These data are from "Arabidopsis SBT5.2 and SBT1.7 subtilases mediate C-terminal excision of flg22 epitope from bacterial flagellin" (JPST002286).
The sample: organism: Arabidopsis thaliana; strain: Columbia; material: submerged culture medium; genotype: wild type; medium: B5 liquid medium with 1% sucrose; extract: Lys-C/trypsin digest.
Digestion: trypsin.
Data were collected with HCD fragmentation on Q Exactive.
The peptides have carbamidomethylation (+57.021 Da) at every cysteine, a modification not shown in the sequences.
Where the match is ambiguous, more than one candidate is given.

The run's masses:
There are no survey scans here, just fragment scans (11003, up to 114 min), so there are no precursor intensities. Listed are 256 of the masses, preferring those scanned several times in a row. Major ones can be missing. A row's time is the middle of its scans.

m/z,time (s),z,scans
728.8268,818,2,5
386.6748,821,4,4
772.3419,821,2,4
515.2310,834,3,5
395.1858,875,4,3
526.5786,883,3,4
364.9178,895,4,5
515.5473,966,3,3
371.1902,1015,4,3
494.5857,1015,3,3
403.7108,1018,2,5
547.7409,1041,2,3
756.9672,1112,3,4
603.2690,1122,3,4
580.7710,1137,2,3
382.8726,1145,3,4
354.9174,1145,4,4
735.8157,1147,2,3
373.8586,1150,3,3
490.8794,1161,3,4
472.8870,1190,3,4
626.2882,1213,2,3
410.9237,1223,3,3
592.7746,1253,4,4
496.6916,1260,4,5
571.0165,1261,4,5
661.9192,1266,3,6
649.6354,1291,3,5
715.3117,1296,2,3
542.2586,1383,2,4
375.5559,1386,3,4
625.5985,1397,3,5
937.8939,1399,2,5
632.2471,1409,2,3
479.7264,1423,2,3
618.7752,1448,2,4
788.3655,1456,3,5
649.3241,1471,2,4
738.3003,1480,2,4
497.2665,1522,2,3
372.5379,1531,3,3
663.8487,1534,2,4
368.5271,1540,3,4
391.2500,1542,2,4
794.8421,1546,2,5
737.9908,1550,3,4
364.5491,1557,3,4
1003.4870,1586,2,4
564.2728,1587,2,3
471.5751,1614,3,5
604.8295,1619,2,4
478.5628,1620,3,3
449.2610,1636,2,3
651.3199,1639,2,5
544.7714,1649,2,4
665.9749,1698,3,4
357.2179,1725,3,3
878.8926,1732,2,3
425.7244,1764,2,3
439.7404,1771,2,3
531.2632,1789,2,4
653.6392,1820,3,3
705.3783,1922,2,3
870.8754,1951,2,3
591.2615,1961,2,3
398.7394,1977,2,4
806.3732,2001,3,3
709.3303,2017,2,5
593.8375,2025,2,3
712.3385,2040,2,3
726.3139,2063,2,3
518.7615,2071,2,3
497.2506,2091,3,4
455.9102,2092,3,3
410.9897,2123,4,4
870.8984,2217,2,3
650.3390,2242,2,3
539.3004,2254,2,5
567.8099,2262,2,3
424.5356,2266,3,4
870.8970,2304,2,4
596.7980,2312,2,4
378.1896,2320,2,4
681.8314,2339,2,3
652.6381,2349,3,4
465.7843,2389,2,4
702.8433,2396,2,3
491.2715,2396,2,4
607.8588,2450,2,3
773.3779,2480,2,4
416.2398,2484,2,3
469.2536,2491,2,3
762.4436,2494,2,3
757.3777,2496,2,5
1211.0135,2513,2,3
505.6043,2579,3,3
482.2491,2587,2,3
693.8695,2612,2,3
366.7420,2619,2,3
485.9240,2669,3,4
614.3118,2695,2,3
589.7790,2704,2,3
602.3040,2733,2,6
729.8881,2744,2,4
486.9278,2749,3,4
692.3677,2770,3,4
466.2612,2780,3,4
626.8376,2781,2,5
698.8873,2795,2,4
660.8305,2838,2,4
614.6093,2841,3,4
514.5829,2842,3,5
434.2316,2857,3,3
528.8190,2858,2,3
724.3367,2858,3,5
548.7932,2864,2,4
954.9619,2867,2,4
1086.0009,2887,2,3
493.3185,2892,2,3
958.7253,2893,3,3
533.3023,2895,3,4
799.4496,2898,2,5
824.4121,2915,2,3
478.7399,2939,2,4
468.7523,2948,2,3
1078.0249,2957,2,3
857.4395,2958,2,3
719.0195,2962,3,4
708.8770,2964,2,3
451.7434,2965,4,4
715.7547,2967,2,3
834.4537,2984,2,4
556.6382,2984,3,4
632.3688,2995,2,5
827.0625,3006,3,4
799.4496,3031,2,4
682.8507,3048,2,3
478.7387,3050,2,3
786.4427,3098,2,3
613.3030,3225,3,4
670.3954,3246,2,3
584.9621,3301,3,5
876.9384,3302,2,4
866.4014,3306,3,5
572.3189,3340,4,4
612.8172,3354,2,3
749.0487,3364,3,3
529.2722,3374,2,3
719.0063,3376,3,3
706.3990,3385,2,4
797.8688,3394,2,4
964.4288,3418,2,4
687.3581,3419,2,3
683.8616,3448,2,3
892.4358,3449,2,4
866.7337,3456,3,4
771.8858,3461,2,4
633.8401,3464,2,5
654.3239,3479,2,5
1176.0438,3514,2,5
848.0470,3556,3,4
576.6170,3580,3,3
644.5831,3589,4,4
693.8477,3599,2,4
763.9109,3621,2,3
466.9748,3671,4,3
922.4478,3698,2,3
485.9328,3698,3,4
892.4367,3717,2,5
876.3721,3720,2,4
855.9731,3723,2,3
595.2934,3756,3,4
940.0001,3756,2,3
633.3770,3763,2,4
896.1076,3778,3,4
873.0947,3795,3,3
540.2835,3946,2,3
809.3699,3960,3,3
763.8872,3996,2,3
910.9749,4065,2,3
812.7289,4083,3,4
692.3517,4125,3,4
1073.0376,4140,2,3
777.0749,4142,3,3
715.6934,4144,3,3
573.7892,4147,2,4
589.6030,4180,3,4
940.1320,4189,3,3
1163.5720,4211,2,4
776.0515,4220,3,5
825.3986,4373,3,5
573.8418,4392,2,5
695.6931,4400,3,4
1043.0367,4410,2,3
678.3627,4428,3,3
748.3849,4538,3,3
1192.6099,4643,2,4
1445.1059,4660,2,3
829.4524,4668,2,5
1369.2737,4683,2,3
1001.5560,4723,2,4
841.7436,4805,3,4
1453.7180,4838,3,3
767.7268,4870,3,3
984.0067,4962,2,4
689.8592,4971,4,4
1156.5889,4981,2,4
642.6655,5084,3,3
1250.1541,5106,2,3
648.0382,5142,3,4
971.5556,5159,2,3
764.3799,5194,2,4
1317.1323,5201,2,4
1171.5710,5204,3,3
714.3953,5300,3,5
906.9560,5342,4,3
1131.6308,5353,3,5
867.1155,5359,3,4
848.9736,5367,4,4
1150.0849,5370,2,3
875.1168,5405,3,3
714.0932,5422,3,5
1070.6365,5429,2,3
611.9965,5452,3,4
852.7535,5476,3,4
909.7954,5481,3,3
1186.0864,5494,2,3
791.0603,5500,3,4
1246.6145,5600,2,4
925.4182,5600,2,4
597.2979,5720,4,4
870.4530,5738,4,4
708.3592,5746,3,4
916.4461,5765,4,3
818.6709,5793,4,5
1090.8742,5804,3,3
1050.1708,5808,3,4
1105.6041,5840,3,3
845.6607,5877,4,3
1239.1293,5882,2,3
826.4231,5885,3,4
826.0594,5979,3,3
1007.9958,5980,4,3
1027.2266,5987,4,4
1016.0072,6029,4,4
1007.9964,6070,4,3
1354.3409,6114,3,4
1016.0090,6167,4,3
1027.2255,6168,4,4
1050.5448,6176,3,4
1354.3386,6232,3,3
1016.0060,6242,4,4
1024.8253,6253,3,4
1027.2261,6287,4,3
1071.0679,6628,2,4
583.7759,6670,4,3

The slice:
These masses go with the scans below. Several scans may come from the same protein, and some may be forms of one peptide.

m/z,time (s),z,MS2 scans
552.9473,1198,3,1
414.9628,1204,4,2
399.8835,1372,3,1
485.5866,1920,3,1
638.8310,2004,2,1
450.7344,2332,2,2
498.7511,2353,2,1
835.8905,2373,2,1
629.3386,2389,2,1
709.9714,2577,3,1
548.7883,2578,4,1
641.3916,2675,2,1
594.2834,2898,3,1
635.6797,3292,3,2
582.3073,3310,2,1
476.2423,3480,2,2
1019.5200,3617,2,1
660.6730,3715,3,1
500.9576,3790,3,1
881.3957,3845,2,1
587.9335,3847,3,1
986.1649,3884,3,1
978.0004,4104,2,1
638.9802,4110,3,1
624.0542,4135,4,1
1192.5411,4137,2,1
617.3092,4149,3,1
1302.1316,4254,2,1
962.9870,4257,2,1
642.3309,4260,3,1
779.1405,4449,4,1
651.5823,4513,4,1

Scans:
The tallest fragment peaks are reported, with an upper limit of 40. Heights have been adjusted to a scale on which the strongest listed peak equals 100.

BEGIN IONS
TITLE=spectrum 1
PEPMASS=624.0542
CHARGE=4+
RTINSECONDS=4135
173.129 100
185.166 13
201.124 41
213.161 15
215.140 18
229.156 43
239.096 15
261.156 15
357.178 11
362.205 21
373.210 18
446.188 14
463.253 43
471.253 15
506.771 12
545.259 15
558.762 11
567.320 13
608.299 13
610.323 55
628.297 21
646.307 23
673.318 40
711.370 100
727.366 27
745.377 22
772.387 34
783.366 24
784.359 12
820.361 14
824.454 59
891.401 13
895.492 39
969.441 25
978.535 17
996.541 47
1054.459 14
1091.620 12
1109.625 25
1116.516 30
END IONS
Ranking:
- SKDGGLDVIETYVFWSGHEPEK (fairly confident, 90%)
Source protein: Beta-galactosidase 8 (BGAL8, Q9SCV4, Arabidopsis thaliana)
Interpreted peaks:
373.21: y3
558.76: y9++
608.30: y10++
673.32: b7
772.39: b8
783.37: y7
969.44: y8
1116.52: y9

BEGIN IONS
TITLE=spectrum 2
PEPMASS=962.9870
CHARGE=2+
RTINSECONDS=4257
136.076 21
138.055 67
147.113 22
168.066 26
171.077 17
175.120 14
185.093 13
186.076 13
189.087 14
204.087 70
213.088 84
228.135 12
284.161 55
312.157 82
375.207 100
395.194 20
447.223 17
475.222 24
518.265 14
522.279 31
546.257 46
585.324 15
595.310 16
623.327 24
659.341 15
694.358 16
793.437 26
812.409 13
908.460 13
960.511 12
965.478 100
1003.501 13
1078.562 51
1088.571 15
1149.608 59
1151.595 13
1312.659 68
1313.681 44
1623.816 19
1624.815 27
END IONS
Ranking:
- TSLPDVYAIGDVATFPMK (confident, 99%)
Source protein: Monodehydroascorbate reductase 2 (MDAR2, Q93WJ8, Arabidopsis thaliana)
Interpreted peaks:
136.08: imm Y
147.11: y1
171.08: b2-H2O
185.09: int PD-CO
189.09: b2
213.09: int PD
284.16: b3-H2O
312.16: int PDV
375.21: y3
475.22: int PDVY
522.28: y4
546.26: int PDVYA
595.31: b6-H2O
623.33: y5
659.34: int PDVYAI
694.36: y6
793.44: y7
812.41: y15++
908.46: y8
960.51: b9
965.48: y9
1078.56: y10
1149.61: y11
1312.66: y12
1623.82: y15
1624.82: y15 M+1

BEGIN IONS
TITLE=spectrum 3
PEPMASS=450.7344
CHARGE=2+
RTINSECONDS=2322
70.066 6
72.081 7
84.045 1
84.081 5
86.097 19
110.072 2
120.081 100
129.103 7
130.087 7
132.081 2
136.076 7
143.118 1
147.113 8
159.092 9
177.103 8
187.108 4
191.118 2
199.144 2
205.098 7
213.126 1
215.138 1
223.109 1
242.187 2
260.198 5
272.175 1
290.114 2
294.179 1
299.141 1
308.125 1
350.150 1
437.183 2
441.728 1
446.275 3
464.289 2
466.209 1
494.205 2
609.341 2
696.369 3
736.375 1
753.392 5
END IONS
Ranking:
- FGSYWIK (confident, 99%)
Source protein: Monodehydroascorbate reductase 2 (MDAR2, Q93WJ8, Arabidopsis thaliana)
Interpreted peaks:
84.08: imm K-NH3
86.10: imm L/I
120.08: imm F
129.10: y1-H2O
130.09: y1-NH3
136.08: imm Y
147.11: y1
159.09: imm W
177.10: a2
205.10: b2
242.19: y2-H2O
260.20: y2
290.11: int GSY-H2O
308.13: int GSY
350.15: int YW
437.18: b4-H2O
441.73: prec-H2O++
446.28: y3
494.21: int GSYW
609.34: y4
696.37: y5
736.38: y6-NH3
753.39: y6

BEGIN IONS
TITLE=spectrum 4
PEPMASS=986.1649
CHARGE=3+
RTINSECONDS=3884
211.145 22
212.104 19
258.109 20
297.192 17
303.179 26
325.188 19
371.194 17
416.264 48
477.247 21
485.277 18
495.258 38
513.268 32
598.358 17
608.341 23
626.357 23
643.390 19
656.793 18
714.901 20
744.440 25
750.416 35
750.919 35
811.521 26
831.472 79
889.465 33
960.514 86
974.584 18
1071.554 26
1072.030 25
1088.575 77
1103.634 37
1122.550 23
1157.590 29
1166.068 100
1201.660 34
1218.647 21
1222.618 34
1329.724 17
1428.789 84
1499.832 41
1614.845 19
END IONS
Ranking:
- TSGGPLISTSYDYDAPIDEYGLLRQPK (fairly confident, 90%)
Source protein: Beta-galactosidase 8 (BGAL8, Q9SCV4, Arabidopsis thaliana)
Interpreted peaks:
211.15: int PL
212.10: int GGP
325.19: int GGPL
485.28: a6
495.26: b6-H2O
513.27: b6
598.36: a7
608.34: b7-H2O
626.36: b7
714.90: y12++
750.42: y13++
750.92: y13++ M+1
811.52: y7
889.47: y15++
974.58: y8
1072.03: y18++
1103.63: y9
1122.55: y19++
1166.07: y20++
1218.65: y10
1222.62: y21++
1428.79: y12
1499.83: y13
1614.85: y14

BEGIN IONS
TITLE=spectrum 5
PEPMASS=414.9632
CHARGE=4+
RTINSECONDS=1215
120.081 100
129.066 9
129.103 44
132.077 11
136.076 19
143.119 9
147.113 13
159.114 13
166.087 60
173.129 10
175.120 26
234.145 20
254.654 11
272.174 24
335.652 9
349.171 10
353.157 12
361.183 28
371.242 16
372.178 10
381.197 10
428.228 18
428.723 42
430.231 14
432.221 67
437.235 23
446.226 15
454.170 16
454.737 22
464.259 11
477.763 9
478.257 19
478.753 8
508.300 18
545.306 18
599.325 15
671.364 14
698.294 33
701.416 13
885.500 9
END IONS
Ranking:
- NCGKPSQTLYHVPR (confident, 99%)
Source protein: Beta-galactosidase 8 (BGAL8, Q9SCV4, Arabidopsis thaliana)
Interpreted peaks:
136.08: imm Y
175.12: y1
254.65: y4++
272.17: y2
371.24: y3
508.30: y4
599.33: y10++
671.36: y5
885.50: y7

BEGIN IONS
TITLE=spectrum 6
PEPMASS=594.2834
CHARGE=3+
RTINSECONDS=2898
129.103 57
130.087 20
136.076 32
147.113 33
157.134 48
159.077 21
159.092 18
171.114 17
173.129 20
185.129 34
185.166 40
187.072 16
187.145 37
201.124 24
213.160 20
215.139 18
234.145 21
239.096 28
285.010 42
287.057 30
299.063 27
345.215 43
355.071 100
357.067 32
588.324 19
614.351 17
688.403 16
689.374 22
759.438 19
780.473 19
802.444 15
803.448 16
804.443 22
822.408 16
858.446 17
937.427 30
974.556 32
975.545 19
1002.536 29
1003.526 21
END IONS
Ranking:
- GEDTGLATVDSSEWVSK (fairly confident, 90%)
Source protein: Beta-galactosidase 8 (BGAL8, Q9SCV4, Arabidopsis thaliana)
Interpreted peaks:
129.10: y1-H2O
130.09: y1-NH3
147.11: y1
159.08: a2
159.09: imm W
187.07: b2
234.15: y2
822.41: y7
937.43: y8

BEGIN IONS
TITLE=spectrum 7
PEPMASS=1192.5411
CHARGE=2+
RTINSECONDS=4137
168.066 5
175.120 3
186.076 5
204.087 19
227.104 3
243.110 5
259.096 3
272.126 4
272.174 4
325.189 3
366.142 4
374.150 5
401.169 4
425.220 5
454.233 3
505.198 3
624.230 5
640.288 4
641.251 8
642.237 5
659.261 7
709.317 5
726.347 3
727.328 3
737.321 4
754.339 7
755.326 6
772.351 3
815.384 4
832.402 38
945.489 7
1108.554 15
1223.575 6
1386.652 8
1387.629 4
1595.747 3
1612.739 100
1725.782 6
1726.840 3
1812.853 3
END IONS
Ranking:
- AAEEGNSIPEYDYLPYFYSR (confident, 99%)
Source protein: Monodehydroascorbate reductase 2 (MDAR2, Q93WJ8, Arabidopsis thaliana)
Interpreted peaks:
175.12: y1
227.10: int PE
259.10: int EE
272.13: b3
401.17: b4
425.22: y3
505.20: int PEYD
641.25: b7-H2O
642.24: b7-NH3
659.26: b7
754.34: b8-H2O
755.33: b8-NH3
772.35: b8
815.38: y6-NH3
832.40: y6
945.49: y7
1108.55: y8
1223.58: y9
1386.65: y10
1612.74: y12
1812.85: y14

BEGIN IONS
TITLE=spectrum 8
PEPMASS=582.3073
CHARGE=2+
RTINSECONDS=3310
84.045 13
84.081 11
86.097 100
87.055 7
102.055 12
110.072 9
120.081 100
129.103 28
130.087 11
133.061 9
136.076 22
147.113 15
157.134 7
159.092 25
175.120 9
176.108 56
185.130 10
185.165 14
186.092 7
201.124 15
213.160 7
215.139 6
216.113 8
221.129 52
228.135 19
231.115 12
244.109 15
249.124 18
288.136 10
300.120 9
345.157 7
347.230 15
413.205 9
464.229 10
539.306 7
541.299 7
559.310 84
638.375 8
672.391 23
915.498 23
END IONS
Ranking:
- FTGWIPDSLK (confident, 99%)
Source protein: Protein STRUBBELIG-RECEPTOR FAMILY 7 (SRF7, Q9LUL4, Arabidopsis thaliana)
Interpreted peaks:
84.08: imm K-NH3
86.10: imm L/I
120.08: imm F
129.10: y1-H2O
130.09: y1-NH3
147.11: y1
159.09: imm W
201.12: int SL
216.11: int GW-CO
221.13: a2
231.12: b2-H2O
244.11: int GW
249.12: b2
288.14: b3-H2O
300.12: int PDS
345.16: int TGW
347.23: y3
413.21: int IPDS
541.30: y5-H2O
559.31: y5
672.39: y6
915.50: y8

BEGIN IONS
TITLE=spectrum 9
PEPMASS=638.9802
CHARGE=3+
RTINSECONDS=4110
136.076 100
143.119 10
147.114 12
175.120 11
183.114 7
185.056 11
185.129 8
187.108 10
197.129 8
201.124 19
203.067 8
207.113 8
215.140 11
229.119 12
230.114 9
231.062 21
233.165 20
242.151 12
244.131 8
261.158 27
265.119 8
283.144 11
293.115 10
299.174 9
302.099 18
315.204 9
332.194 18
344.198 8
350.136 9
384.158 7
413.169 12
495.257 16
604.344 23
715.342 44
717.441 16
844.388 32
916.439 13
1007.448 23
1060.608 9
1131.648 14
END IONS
Ranking:
- LFTAGIASFYEGYYANK (fairly confident, 90%)
Source protein: Monodehydroascorbate reductase 2 (MDAR2, Q93WJ8, Arabidopsis thaliana)
Interpreted peaks:
136.08: imm Y
147.11: y1
185.13: int IA
230.11: int TAG
233.17: a2
242.15: int AGI
244.13: y2-NH3
261.16: b2
265.12: int YE-CO
293.12: int YE
332.19: y3
344.20: b3-H2O
350.14: int YEG
384.16: int GYY
495.26: y4
715.34: y6
844.39: y7
1007.45: y8

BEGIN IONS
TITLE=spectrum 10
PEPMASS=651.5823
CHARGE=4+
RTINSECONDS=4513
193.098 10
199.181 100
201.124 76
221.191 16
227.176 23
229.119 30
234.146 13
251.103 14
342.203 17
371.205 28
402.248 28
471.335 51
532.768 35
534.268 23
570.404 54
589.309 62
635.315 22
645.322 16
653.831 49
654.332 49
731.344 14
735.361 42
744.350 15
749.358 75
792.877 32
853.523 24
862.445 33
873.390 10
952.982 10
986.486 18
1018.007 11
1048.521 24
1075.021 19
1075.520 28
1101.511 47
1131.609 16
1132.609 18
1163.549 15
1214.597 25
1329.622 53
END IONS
Ranking:
- LIDLDELTREEIDWLNTYHSK (confident, 99%)
Source protein: Aminopeptidase P1 (APP1, F4JQH3, Arabidopsis thaliana)
Interpreted peaks:
199.18: a2
227.18: b2
234.15: y2
342.20: b3
371.21: y3
534.27: y4
635.32: y5
731.34: y6-H2O
749.36: y6
862.45: y7
952.98: y15++
1048.52: y8
1075.02: y17++
1075.52: y17++ M+1
1163.55: y9

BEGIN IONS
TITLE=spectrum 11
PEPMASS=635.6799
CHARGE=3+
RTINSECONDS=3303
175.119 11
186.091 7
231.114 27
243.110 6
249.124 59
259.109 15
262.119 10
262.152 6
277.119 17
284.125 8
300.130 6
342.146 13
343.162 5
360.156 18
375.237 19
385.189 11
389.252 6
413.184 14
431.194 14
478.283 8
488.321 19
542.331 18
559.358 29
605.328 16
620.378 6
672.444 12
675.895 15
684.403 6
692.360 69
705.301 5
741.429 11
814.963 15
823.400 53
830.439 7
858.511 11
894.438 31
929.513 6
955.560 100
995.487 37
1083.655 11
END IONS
Ranking:
- EFFNQGVKPGELAIISR (confident, 99%)
Source protein: Monodehydroascorbate reductase 2 (MDAR2, Q93WJ8, Arabidopsis thaliana)
Interpreted peaks:
175.12: y1
243.11: int NQ
249.12: a2
259.11: b2-H2O
262.12: int FN
262.15: y2
277.12: b2
284.13: int PGE
300.13: int NQG
375.24: y3
478.28: y9++
488.32: y4
542.33: y10++
559.36: y5
620.38: y12++
672.44: y6
675.90: y13-NH3++
684.40: y13++
705.30: b6-H2O
741.43: y14++
814.96: y15++
858.51: y8
955.56: y9
1083.66: y10
Probable co-eluting peptide: EFTAMSSELTR, 2+, precursor 636.30. Ions: y3 389.25, y5 605.33, y6 692.36, y7 823.40, y8 894.44, y9 995.49

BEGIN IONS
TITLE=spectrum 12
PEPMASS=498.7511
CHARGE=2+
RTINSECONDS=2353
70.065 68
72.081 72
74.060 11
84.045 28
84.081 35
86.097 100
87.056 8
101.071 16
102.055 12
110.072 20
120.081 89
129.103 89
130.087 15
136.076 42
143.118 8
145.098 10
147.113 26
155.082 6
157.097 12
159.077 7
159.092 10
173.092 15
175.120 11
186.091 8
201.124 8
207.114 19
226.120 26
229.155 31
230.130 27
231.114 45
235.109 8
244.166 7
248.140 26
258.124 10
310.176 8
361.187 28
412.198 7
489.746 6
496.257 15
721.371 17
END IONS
Ranking:
- QFPQWYK (fairly confident, 95%)
Source protein: Monodehydroascorbate reductase 2 (MDAR2, Q93WJ8, Arabidopsis thaliana)
Interpreted peaks:
70.07: imm P
84.05: imm Q-NH3
84.08: imm K-NH3
101.07: a1
120.08: imm F
129.10: y1-H2O
130.09: y1-NH3
136.08: imm Y
147.11: y1
159.09: imm W
248.14: a2
258.12: b2-H2O
310.18: y2
361.19: y5++
412.20: int PQW
489.75: prec-H2O++
496.26: y3
721.37: y5

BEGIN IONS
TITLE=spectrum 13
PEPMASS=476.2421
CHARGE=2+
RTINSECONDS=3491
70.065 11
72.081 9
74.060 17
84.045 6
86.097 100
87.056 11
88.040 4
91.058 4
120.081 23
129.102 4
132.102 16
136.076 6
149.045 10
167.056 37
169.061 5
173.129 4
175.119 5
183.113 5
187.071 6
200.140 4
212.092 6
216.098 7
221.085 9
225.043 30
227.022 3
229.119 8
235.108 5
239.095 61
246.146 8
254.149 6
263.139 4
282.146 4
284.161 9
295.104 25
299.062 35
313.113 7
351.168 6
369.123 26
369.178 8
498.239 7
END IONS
Ranking:
- EGLSFATNI (fairly confident, 90%)
Source protein: Monodehydroascorbate reductase 2 (MDAR2, Q93WJ8, Arabidopsis thaliana)
Interpreted peaks:
74.06: imm T
84.05: imm E-H2O
86.10: imm L/I
87.06: imm N
120.08: imm F
132.10: y1
169.06: b2-H2O
187.07: b2
229.12: y2-NH3
246.15: y2
282.15: b3-H2O
369.18: b4-H2O

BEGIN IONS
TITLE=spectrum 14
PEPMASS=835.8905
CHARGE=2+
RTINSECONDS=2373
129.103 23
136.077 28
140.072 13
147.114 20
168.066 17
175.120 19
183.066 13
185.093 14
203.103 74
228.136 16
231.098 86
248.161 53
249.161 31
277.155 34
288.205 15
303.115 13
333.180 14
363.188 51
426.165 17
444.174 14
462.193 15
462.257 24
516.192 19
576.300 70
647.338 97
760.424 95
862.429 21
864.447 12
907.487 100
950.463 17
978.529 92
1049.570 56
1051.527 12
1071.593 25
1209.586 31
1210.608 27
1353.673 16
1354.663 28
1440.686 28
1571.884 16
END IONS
Ranking:
- TESGSCAAFLANVDTK (confident, 99%)
Source protein: Beta-galactosidase 8 (BGAL8, Q9SCV4, Arabidopsis thaliana)
Interpreted peaks:
129.10: y1-H2O
147.11: y1
203.10: a2
231.10: b2
248.16: y2
303.12: int CAA
363.19: y3
444.17: b5-H2O
462.26: y4
576.30: y5
647.34: y6
760.42: y7
907.49: y8
978.53: y9
1049.57: y10
1209.59: y11
1440.69: y14

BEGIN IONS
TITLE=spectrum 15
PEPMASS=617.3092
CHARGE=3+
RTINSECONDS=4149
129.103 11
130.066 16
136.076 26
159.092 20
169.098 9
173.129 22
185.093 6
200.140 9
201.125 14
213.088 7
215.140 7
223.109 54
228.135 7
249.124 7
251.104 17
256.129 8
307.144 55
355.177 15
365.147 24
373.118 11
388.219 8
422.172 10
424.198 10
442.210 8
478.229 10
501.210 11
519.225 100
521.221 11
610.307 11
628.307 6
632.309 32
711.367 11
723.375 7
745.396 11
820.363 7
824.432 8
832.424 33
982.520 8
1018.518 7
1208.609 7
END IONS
Ranking:
- SYNLPAWSVSILPDCK (confident, 99%)
Source protein: Beta-galactosidase 8 (BGAL8, Q9SCV4, Arabidopsis thaliana)
Interpreted peaks:
129.10: y1-H2O
136.08: imm Y
159.09: imm W
169.10: int PA
173.13: int SI-CO
185.09: int PD-CO
200.14: int NL-CO
201.13: int SI
213.09: int PD
223.11: a2
228.14: int NL
251.10: b2
307.14: y2
355.18: int PAW
365.15: b3
373.12: int PDC
422.17: y3
442.21: int PAWS
478.23: b4
501.21: y4-H2O
519.23: y4
628.31: b6-H2O
632.31: y5
745.40: y6
832.42: y7

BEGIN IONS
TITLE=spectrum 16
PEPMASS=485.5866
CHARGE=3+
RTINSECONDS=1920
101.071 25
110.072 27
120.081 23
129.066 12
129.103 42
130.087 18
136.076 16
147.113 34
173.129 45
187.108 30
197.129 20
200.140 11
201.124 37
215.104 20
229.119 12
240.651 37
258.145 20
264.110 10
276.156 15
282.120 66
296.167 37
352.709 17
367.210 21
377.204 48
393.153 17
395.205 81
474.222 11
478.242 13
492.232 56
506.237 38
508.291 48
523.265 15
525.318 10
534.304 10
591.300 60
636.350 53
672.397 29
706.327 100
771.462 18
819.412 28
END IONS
Ranking:
- GSHIIQIDVDTEK (confident, 99%)
Source protein: Selenium-binding protein 1 (SBP1, O23264, Arabidopsis thaliana)
Interpreted peaks:
101.07: imm Q
110.07: imm H
129.10: y1-H2O
130.09: y1-NH3
147.11: y1
187.11: int DV-CO
201.12: int ID-CO
215.10: int DV
229.12: int ID
258.15: y2-H2O
264.11: b3-H2O
276.16: y2
282.12: b3
367.21: a4
377.20: y3
395.21: b4
474.22: y4-H2O
492.23: y4
508.29: b5
591.30: y5
636.35: b6
706.33: y6
819.41: y7

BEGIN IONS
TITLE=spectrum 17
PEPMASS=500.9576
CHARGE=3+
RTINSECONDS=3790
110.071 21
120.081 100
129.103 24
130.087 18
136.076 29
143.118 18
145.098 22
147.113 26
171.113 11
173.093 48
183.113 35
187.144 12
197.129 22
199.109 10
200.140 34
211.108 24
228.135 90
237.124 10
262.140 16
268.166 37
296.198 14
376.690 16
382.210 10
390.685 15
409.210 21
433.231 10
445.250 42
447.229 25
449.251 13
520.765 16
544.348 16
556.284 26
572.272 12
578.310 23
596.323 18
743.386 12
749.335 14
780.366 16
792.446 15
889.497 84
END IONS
Ranking:
- LNITAVPTLHFFK (fairly confident, 90%)
Source protein: Thioredoxin O1, mitochondrial (At2g35010, O64764, Arabidopsis thaliana)
Interpreted peaks:
110.07: imm H
120.08: imm F
129.10: y1-H2O
130.09: y1-NH3
143.12: int AV-CO
145.10: int TA-CO
147.11: y1
171.11: int AV
173.09: int TA
197.13: int VP
199.11: int PT
200.14: a2
211.11: b2-NH3
228.14: b2
268.17: int AVP
445.25: y7++
449.25: int PTLH
578.31: y4
596.32: int PTLHF
743.39: int PTLHFF
792.45: y6
889.50: y7

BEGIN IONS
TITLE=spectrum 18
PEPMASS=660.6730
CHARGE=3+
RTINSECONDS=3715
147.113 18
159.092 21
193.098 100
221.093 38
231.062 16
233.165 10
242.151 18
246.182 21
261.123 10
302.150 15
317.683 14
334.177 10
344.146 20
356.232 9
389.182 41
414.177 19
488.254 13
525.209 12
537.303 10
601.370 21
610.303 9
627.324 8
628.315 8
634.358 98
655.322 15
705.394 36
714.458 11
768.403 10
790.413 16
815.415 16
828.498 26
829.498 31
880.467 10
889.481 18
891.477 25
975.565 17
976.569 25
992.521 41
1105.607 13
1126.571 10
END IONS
Ranking:
- GYLQFEHITWAPYQVK (confident, 99%)
Source protein: Aminopeptidase P1 (APP1, F4JQH3, Arabidopsis thaliana)
Interpreted peaks:
147.11: y1
159.09: imm W
193.10: a2
221.09: b2
242.15: int LQ
246.18: y2
261.12: int PY
317.68: y5++
334.18: b3
356.23: y3-H2O
389.18: int PYQ
414.18: int FEH
488.25: y8-NH3++
537.30: y4
634.36: y5
705.39: y6
815.42: y13-NH3++
880.47: y14++
891.48: y7
992.52: y8
1105.61: y9
Probable co-eluting peptide: DDLFNINAGIVK, 2+, precursor 659.85. Ions: b2 231.06, b3 344.15, y6 601.37, y8 828.50, y9 975.57

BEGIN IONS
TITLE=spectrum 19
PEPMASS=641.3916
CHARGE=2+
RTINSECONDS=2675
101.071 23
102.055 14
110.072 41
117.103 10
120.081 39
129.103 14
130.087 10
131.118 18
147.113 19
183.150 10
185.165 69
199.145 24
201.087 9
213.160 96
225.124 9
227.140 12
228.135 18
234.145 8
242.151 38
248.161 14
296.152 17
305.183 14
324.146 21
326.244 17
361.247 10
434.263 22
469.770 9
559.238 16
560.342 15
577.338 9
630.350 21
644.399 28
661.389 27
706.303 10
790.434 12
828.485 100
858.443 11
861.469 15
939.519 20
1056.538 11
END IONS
Ranking:
- VLLQPSPISLSK (confident, 99%)
Source protein: Aminopeptidase P1 (APP1, F4JQH3, Arabidopsis thaliana)
Interpreted peaks:
101.07: imm Q
129.10: y1-H2O
130.09: y1-NH3
147.11: y1
185.17: a2
213.16: b2
234.15: y2
242.15: int LQ
326.24: b3
434.26: y4
469.77: y9-H2O++
644.40: y6
828.49: y8
939.52: y9-NH3

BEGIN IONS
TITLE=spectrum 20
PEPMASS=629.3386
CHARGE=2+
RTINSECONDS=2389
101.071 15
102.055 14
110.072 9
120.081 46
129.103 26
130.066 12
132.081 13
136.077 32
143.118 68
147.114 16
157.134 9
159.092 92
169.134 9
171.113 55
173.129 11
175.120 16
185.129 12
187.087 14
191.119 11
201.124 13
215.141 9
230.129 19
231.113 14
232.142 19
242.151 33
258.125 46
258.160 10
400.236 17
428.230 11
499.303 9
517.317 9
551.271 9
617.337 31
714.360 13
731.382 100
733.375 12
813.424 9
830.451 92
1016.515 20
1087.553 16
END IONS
Ranking:
- GIAWVNGQSIGR (fairly confident, 95%)
Source protein: Beta-galactosidase 8 (BGAL8, Q9SCV4, Arabidopsis thaliana)
Interpreted peaks:
101.07: imm Q
143.12: a2
157.13: int IA-CO
159.09: imm W
171.11: b2
173.13: int SI-CO
175.12: y1
185.13: int IA
201.12: int SI
230.13: int AW-CO
232.14: y2
242.15: b3
258.13: int AW
400.24: a4
428.23: b4
617.34: y6
714.36: y7-NH3
731.38: y7
813.42: y8-NH3
830.45: y8

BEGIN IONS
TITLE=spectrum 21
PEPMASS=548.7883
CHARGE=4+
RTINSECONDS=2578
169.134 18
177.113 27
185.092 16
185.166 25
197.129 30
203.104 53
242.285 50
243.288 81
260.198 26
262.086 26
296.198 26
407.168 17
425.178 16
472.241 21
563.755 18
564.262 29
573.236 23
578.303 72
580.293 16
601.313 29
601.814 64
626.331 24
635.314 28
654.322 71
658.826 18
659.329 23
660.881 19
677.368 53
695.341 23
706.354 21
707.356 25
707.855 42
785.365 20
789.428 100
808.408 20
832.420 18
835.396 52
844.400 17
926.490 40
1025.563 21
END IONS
Ranking:
- SRPPSEMSPVVVHPLEFAGR (fairly confident, 90%)
Source protein: Aminopeptidase P1 (APP1, F4JQH3, Arabidopsis thaliana)
Interpreted peaks:
296.20: int PVV
626.33: a6
654.32: b6
660.88: y12++
785.37: b7
789.43: y7
926.49: y8
1025.56: y9
Probable co-eluting peptide: EHSAPLAEMVGTCLK, 3+, precursor 548.27. Ions: y2 260.20, b4 425.18, y5 578.30, b6 635.31, y6 677.37, b7 706.35, y7 808.41, b8 835.40

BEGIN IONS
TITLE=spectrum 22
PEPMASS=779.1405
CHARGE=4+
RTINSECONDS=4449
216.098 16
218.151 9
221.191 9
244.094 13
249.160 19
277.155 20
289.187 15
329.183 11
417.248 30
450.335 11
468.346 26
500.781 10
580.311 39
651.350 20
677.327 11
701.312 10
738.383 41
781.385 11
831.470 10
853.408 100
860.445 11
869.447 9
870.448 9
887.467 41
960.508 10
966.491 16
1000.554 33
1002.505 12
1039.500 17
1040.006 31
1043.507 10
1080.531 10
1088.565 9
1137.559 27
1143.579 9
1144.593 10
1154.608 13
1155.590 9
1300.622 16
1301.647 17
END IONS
Ranking:
- LYASQGGPIILSQIENEYGNIDSAYGAAAK (confident, 99%)
Source protein: Beta-galactosidase 8 (BGAL8, Q9SCV4, Arabidopsis thaliana)
Interpreted peaks:
216.10: int SQ
218.15: y2
244.09: int EN
249.16: a2
277.16: b2
289.19: y3
329.18: int LSQ
417.25: y5
580.31: y6
651.35: y7
677.33: b7
738.38: y8
853.41: y9
869.45: b9-H2O
870.45: b9-NH3
887.47: b9
966.49: y10
1000.55: b10
1080.53: y11
1137.56: y12
1300.62: y13

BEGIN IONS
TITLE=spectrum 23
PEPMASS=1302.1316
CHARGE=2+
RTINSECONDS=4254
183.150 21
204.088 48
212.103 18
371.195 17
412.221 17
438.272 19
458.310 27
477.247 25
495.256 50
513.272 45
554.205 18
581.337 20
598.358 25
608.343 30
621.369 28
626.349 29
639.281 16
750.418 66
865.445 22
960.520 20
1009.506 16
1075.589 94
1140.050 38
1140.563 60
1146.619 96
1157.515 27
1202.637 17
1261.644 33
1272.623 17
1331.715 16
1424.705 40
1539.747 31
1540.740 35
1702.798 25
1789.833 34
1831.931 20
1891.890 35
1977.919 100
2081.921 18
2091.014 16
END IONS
Relative to scan 4, the neutral mass is about 353.22 Da lighter. Recurring here: scan 4's b6 and b7. Shifted by that mass: scan 4's y8 to 621.37 (y5 here), y9 to 750.42 (y6 here), y12 to 1075.59 (y9 here), y13 to 1146.62 (y10 here), y14 to 1261.64 (y11 here).
Ranking:
- TSGGPLISTSYDYDAPIDEYGLLR (confident, 99%)
Source protein: Beta-galactosidase 8 (BGAL8, Q9SCV4, Arabidopsis thaliana)
Interpreted peaks:
212.10: int GGP
458.31: y4
495.26: b6-H2O
513.27: b6
598.36: a7
608.34: b7-H2O
621.37: y5
626.35: b7
750.42: y6
865.45: y7
960.52: y8-H2O
1075.59: y9
1146.62: y10
1261.64: y11
1424.71: y12
1539.75: y13
1540.74: y13 M+1
1702.80: y14
1789.83: y15
1977.92: y17
2091.01: y18

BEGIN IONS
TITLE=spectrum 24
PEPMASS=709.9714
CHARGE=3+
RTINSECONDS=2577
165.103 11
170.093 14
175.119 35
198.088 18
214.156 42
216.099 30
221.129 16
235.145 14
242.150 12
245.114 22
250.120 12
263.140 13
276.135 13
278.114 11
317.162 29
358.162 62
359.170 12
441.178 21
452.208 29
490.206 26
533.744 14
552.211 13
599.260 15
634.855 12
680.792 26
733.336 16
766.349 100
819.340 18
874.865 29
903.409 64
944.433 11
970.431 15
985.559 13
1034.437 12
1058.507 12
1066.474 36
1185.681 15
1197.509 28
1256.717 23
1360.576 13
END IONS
Ranking:
- GGTFQNYYMYHGGTNFDR (confident, 99%)
Source protein: Beta-galactosidase 8 (BGAL8, Q9SCV4, Arabidopsis thaliana)
Interpreted peaks:
175.12: y1
198.09: b3-H2O
216.10: b3
250.12: int NY-CO
276.14: y4++
278.11: int NY
441.18: int NYY
452.21: y8++
533.74: y9++
599.26: y10++
680.79: y11++
766.35: y7
819.34: y13++
874.87: y14-NH3++
903.41: y8
1066.47: y9
1197.51: y10
1360.58: y11

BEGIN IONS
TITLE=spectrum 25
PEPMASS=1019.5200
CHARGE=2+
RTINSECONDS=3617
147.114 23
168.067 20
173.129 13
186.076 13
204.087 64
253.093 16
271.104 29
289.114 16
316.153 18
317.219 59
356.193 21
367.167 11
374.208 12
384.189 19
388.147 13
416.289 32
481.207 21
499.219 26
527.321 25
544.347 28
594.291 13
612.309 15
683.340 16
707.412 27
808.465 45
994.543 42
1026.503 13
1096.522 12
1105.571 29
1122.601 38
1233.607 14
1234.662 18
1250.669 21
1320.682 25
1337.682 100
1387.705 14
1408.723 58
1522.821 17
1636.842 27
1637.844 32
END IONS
Ranking:
- GGSSIDLASQQWTYQVGLK (confident, 99%)
Source protein: Beta-galactosidase 8 (BGAL8, Q9SCV4, Arabidopsis thaliana)
Interpreted peaks:
147.11: y1
271.10: b4-H2O
289.11: b4
316.15: int SID
317.22: y3
384.19: b5-H2O
416.29: y4
499.22: b6-H2O
527.32: y5-NH3
544.35: y5
612.31: b7-H2O
683.34: b8-H2O
707.41: y6
808.47: y7
994.54: y8
1105.57: y9-NH3
1122.60: y9
1250.67: y10
1337.68: y11
1408.72: y12
1636.84: y14
1637.84: y14 M+1

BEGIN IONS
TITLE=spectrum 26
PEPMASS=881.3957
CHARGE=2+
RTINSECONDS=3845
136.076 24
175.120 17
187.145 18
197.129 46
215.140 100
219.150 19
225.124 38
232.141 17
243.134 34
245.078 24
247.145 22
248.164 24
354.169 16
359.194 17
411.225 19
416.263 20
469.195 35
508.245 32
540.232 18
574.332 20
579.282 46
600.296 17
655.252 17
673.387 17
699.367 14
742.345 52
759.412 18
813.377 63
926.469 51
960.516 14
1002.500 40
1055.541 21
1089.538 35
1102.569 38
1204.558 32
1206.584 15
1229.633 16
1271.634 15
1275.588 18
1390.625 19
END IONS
Ranking:
- ELEDADYLAYAMETK (confident, 99%)
Source protein: Monodehydroascorbate reductase 2 (MDAR2, Q93WJ8, Arabidopsis thaliana)
Interpreted peaks:
136.08: imm Y
215.14: a2
225.12: b2-H2O
243.13: b2
245.08: int ED
248.16: y2
354.17: b3-H2O
359.19: y3-H2O
469.20: b4-H2O
508.25: y4
540.23: b5-H2O
579.28: y5
655.25: b6-H2O
742.35: y6
813.38: y7
926.47: y8
1089.54: y9
1204.56: y10
1275.59: y11
1390.63: y12

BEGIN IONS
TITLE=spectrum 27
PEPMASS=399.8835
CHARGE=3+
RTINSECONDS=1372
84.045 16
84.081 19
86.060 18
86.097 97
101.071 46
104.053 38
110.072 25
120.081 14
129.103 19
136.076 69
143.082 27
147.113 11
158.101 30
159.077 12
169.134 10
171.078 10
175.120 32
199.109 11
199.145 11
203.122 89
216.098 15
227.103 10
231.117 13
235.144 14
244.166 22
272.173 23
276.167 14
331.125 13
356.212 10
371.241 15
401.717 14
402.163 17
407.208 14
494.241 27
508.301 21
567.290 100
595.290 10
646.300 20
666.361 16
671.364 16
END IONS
Against scan 5, the neutral mass is about 459.20 Da lighter. Recurring here: scan 5's y1, y2, y3, y4 and y5.
Ranking:
- PSQTLYHVPR (leaning, 80%)
Source protein: Beta-galactosidase 8 (BGAL8, Q9SCV4, Arabidopsis thaliana), if the peptide is right
Interpreted peaks:
84.05: imm Q-NH3
86.10: imm L/I
101.07: imm Q
110.07: imm H
136.08: imm Y
175.12: y1
272.17: y2
371.24: y3
508.30: y4
671.36: y5

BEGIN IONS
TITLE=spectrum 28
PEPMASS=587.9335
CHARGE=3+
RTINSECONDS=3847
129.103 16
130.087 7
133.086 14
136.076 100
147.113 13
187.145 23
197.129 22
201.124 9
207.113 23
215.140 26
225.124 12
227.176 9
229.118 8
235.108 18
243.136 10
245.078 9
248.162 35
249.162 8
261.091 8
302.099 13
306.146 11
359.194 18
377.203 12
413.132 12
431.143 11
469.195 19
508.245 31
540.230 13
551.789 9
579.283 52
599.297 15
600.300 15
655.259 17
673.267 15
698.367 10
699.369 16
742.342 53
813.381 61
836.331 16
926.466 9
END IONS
Same neutral mass as scan 26, in a different charge state and at about the same time. Recurring here: that scan's b2, y2, y4, y5, y6, y7 and y8.
Ranking:
- ELEDADYLAYAMETK (confident, 99%)
Source protein: Monodehydroascorbate reductase 2 (MDAR2, Q93WJ8, Arabidopsis thaliana)
Interpreted peaks:
129.10: y1-H2O
130.09: y1-NH3
136.08: imm Y
147.11: y1
207.11: int AY-CO
215.14: a2
225.12: b2-H2O
235.11: int AY
243.14: b2
245.08: int ED
248.16: y2
261.09: int ME
302.10: int DAD
306.15: int AYA
359.19: y3-H2O
377.20: y3
431.14: int EDAD
469.20: b4-H2O
508.25: y4
540.23: b5-H2O
579.28: y5
655.26: b6-H2O
673.27: b6
742.34: y6
813.38: y7
836.33: b7
926.47: y8

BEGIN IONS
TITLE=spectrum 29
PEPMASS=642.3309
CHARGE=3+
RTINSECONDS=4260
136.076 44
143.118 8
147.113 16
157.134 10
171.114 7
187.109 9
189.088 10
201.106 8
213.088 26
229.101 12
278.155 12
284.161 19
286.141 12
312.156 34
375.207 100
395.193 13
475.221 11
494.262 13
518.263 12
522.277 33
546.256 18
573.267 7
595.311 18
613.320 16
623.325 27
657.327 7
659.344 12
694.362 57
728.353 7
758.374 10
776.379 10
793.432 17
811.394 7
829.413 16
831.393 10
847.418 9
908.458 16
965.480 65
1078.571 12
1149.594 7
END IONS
Same neutral mass as scan 2, at another charge and at about the same time. Recurring here: scan 2's y4, y5, y6, y7, y8, y9, y10 and y11.
Ranking:
- TSLPDVYAIGDVATFPMK (confident, 99%)
Source protein: Monodehydroascorbate reductase 2 (MDAR2, Q93WJ8, Arabidopsis thaliana)
Interpreted peaks:
136.08: imm Y
143.12: int IG-CO
147.11: y1
171.11: int IG
189.09: b2
201.11: int PM-CO
213.09: int PD
229.10: int PM
278.16: y2
284.16: b3-H2O
286.14: int IGD
312.16: int PDV
375.21: y3
475.22: int PDVY
522.28: y4
546.26: int PDVYA
595.31: b6-H2O
613.32: b6
623.33: y5
659.34: int PDVYAI
694.36: y6
758.37: b7-H2O
776.38: b7
793.43: y7
829.41: b8-H2O
847.42: b8
908.46: y8
965.48: y9
1078.57: y10
1149.59: y11

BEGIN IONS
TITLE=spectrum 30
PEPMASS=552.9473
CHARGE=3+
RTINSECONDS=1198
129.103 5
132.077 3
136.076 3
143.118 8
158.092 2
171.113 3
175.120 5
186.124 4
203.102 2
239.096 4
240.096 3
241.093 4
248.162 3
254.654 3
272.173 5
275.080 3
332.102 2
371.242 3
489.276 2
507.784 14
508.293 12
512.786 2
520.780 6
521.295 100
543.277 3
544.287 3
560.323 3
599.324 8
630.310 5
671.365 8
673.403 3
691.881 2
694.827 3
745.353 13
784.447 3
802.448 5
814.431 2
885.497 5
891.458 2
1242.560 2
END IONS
Same neutral mass as scan 5, at another charge and at about the same time. Recurring here: scan 5's y1, y2, y3, y4++, y5, y7 and y10++.
Ranking:
- NCGKPSQTLYHVPR (confident, 99%)
Source protein: Beta-galactosidase 8 (BGAL8, Q9SCV4, Arabidopsis thaliana)
Interpreted peaks:
136.08: imm Y
158.09: y1-NH3
175.12: y1
186.12: y3++
254.65: y4++
272.17: y2
275.08: b2
332.10: b3
371.24: y3
599.32: y10++
671.37: y5
691.88: y12++
784.45: y6
885.50: y7

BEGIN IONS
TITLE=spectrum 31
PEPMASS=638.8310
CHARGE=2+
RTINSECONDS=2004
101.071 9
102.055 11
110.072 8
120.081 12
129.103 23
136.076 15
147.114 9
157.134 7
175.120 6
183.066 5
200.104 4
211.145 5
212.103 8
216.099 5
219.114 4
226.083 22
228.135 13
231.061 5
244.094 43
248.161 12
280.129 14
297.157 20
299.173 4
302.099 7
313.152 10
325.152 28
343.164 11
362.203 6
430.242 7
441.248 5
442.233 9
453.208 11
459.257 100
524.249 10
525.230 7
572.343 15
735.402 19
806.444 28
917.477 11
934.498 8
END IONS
Ranking:
- ENVQAYLPNTK (confident, 99%)
Source protein: Glucan endo-1,3-beta-glucosidase 10 (At5g42100, Q9FHX5, Arabidopsis thaliana)
Interpreted peaks:
101.07: imm Q
102.06: a1
129.10: y1-H2O
136.08: imm Y
147.11: y1
200.10: int QA
211.15: int LP
212.10: int PN
216.10: a2
226.08: b2-H2O
228.14: int VQ
244.09: b2
248.16: y2
299.17: int VQA
313.15: int PNT
325.15: b3-H2O
343.16: b3
362.20: y3
441.25: y4-H2O
442.23: y4-NH3
453.21: b4-H2O
459.26: y4
524.25: b5-H2O
525.23: b5-NH3
572.34: y5
735.40: y6
806.44: y7
917.48: y8-NH3
934.50: y8

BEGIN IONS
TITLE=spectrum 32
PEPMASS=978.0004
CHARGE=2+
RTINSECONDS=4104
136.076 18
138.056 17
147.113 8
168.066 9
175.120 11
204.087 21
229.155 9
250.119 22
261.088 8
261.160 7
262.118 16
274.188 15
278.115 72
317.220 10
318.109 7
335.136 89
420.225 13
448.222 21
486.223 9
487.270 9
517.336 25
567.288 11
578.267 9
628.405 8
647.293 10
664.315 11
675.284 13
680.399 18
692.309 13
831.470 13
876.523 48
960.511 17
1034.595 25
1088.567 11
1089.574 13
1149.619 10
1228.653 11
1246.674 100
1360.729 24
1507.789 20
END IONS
Ranking:
- NYGLFNPDGTPVYSLGIK (confident, 99%)
Source protein: Glucan endo-1,3-beta-glucosidase 10 (At5g42100, Q9FHX5, Arabidopsis thaliana)
Interpreted peaks:
136.08: imm Y
147.11: y1
250.12: a2
261.09: b2-NH3
261.16: int LF
262.12: int FN
278.12: b2
317.22: y3
318.11: b3-NH3
335.14: b3
420.23: a4
448.22: b4
517.34: y5
578.27: b5-NH3
680.40: y6
692.31: b6-NH3
876.52: y8
1034.60: y10
1149.62: y11
1228.65: y12-H2O
1246.67: y12
1360.73: y13
1507.79: y14

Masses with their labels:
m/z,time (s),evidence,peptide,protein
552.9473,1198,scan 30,NCGKPSQTLYHVPR,BGAL8
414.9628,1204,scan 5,NCGKPSQTLYHVPR,BGAL8
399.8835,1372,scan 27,PSQTLYHVPR (uncertain),"BGAL8, if the peptide is right"
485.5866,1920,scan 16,GSHIIQIDVDTEK,SBP1
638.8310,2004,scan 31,ENVQAYLPNTK,At5g42100
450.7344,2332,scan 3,FGSYWIK,MDAR2
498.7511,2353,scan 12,QFPQWYK,MDAR2
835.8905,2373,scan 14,TESGSCAAFLANVDTK,BGAL8
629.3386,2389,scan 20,GIAWVNGQSIGR,BGAL8
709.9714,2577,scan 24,GGTFQNYYMYHGGTNFDR,BGAL8
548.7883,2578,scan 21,SRPPSEMSPVVVHPLEFAGR,APP1
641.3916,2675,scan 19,VLLQPSPISLSK,APP1
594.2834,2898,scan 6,GEDTGLATVDSSEWVSK,BGAL8
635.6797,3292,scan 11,EFFNQGVKPGELAIISR,MDAR2
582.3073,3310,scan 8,FTGWIPDSLK,SRF7
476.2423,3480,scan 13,EGLSFATNI,MDAR2
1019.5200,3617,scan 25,GGSSIDLASQQWTYQVGLK,BGAL8
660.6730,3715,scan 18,GYLQFEHITWAPYQVK,APP1
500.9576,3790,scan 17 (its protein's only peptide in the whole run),LNITAVPTLHFFK,At2g35010 (rests on one peptide)
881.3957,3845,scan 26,ELEDADYLAYAMETK,MDAR2
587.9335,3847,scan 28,ELEDADYLAYAMETK,MDAR2
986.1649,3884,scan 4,TSGGPLISTSYDYDAPIDEYGLLRQPK,BGAL8
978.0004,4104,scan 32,NYGLFNPDGTPVYSLGIK,At5g42100
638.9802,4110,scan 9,LFTAGIASFYEGYYANK,MDAR2
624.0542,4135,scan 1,SKDGGLDVIETYVFWSGHEPEK,BGAL8
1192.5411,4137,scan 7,AAEEGNSIPEYDYLPYFYSR,MDAR2
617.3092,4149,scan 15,SYNLPAWSVSILPDCK,BGAL8
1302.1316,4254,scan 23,TSGGPLISTSYDYDAPIDEYGLLR,BGAL8
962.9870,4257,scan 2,TSLPDVYAIGDVATFPMK,MDAR2
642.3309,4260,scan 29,TSLPDVYAIGDVATFPMK,MDAR2
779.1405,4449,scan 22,LYASQGGPIILSQIENEYGNIDSAYGAAAK,BGAL8
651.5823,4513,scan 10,LIDLDELTREEIDWLNTYHSK,APP1

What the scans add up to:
- Scans 1, 4, 5, 6, 14, 15, 20, 22, 23, 24, 25 and 30: 11 peptides of Beta-galactosidase 8 (BGAL8, Q9SCV4, Arabidopsis thaliana). These scans cover residues 70-91, 172-201, 289-333, 372-387, 398-413, 583-618, 653-664 and 694-707 of its 852 residues. Scan 27 may belong here too.
- Scans 2, 3, 7, 9, 11, 12, 13, 26, 28 and 29: 8 peptides of Monodehydroascorbate reductase 2 (MDAR2, Q93WJ8, Arabidopsis thaliana). These scans cover residues 24-40, 78-84, 148-162, 203-219, 288-305, 332-351, 382-388 and 427-435 of its 435 residues.
- Scans 10, 18, 19 and 21: 4 peptides of Aminopeptidase P1 (APP1, F4JQH3, Arabidopsis thaliana). These scans cover residues 147-166, 312-323 and 581-617 of its 645 residues.
- Scans 31 and 32: 2 peptides of Glucan endo-1,3-beta-glucosidase 10 (At5g42100, Q9FHX5, Arabidopsis thaliana). These scans cover residues 100-110 and 332-349 of its 425 residues.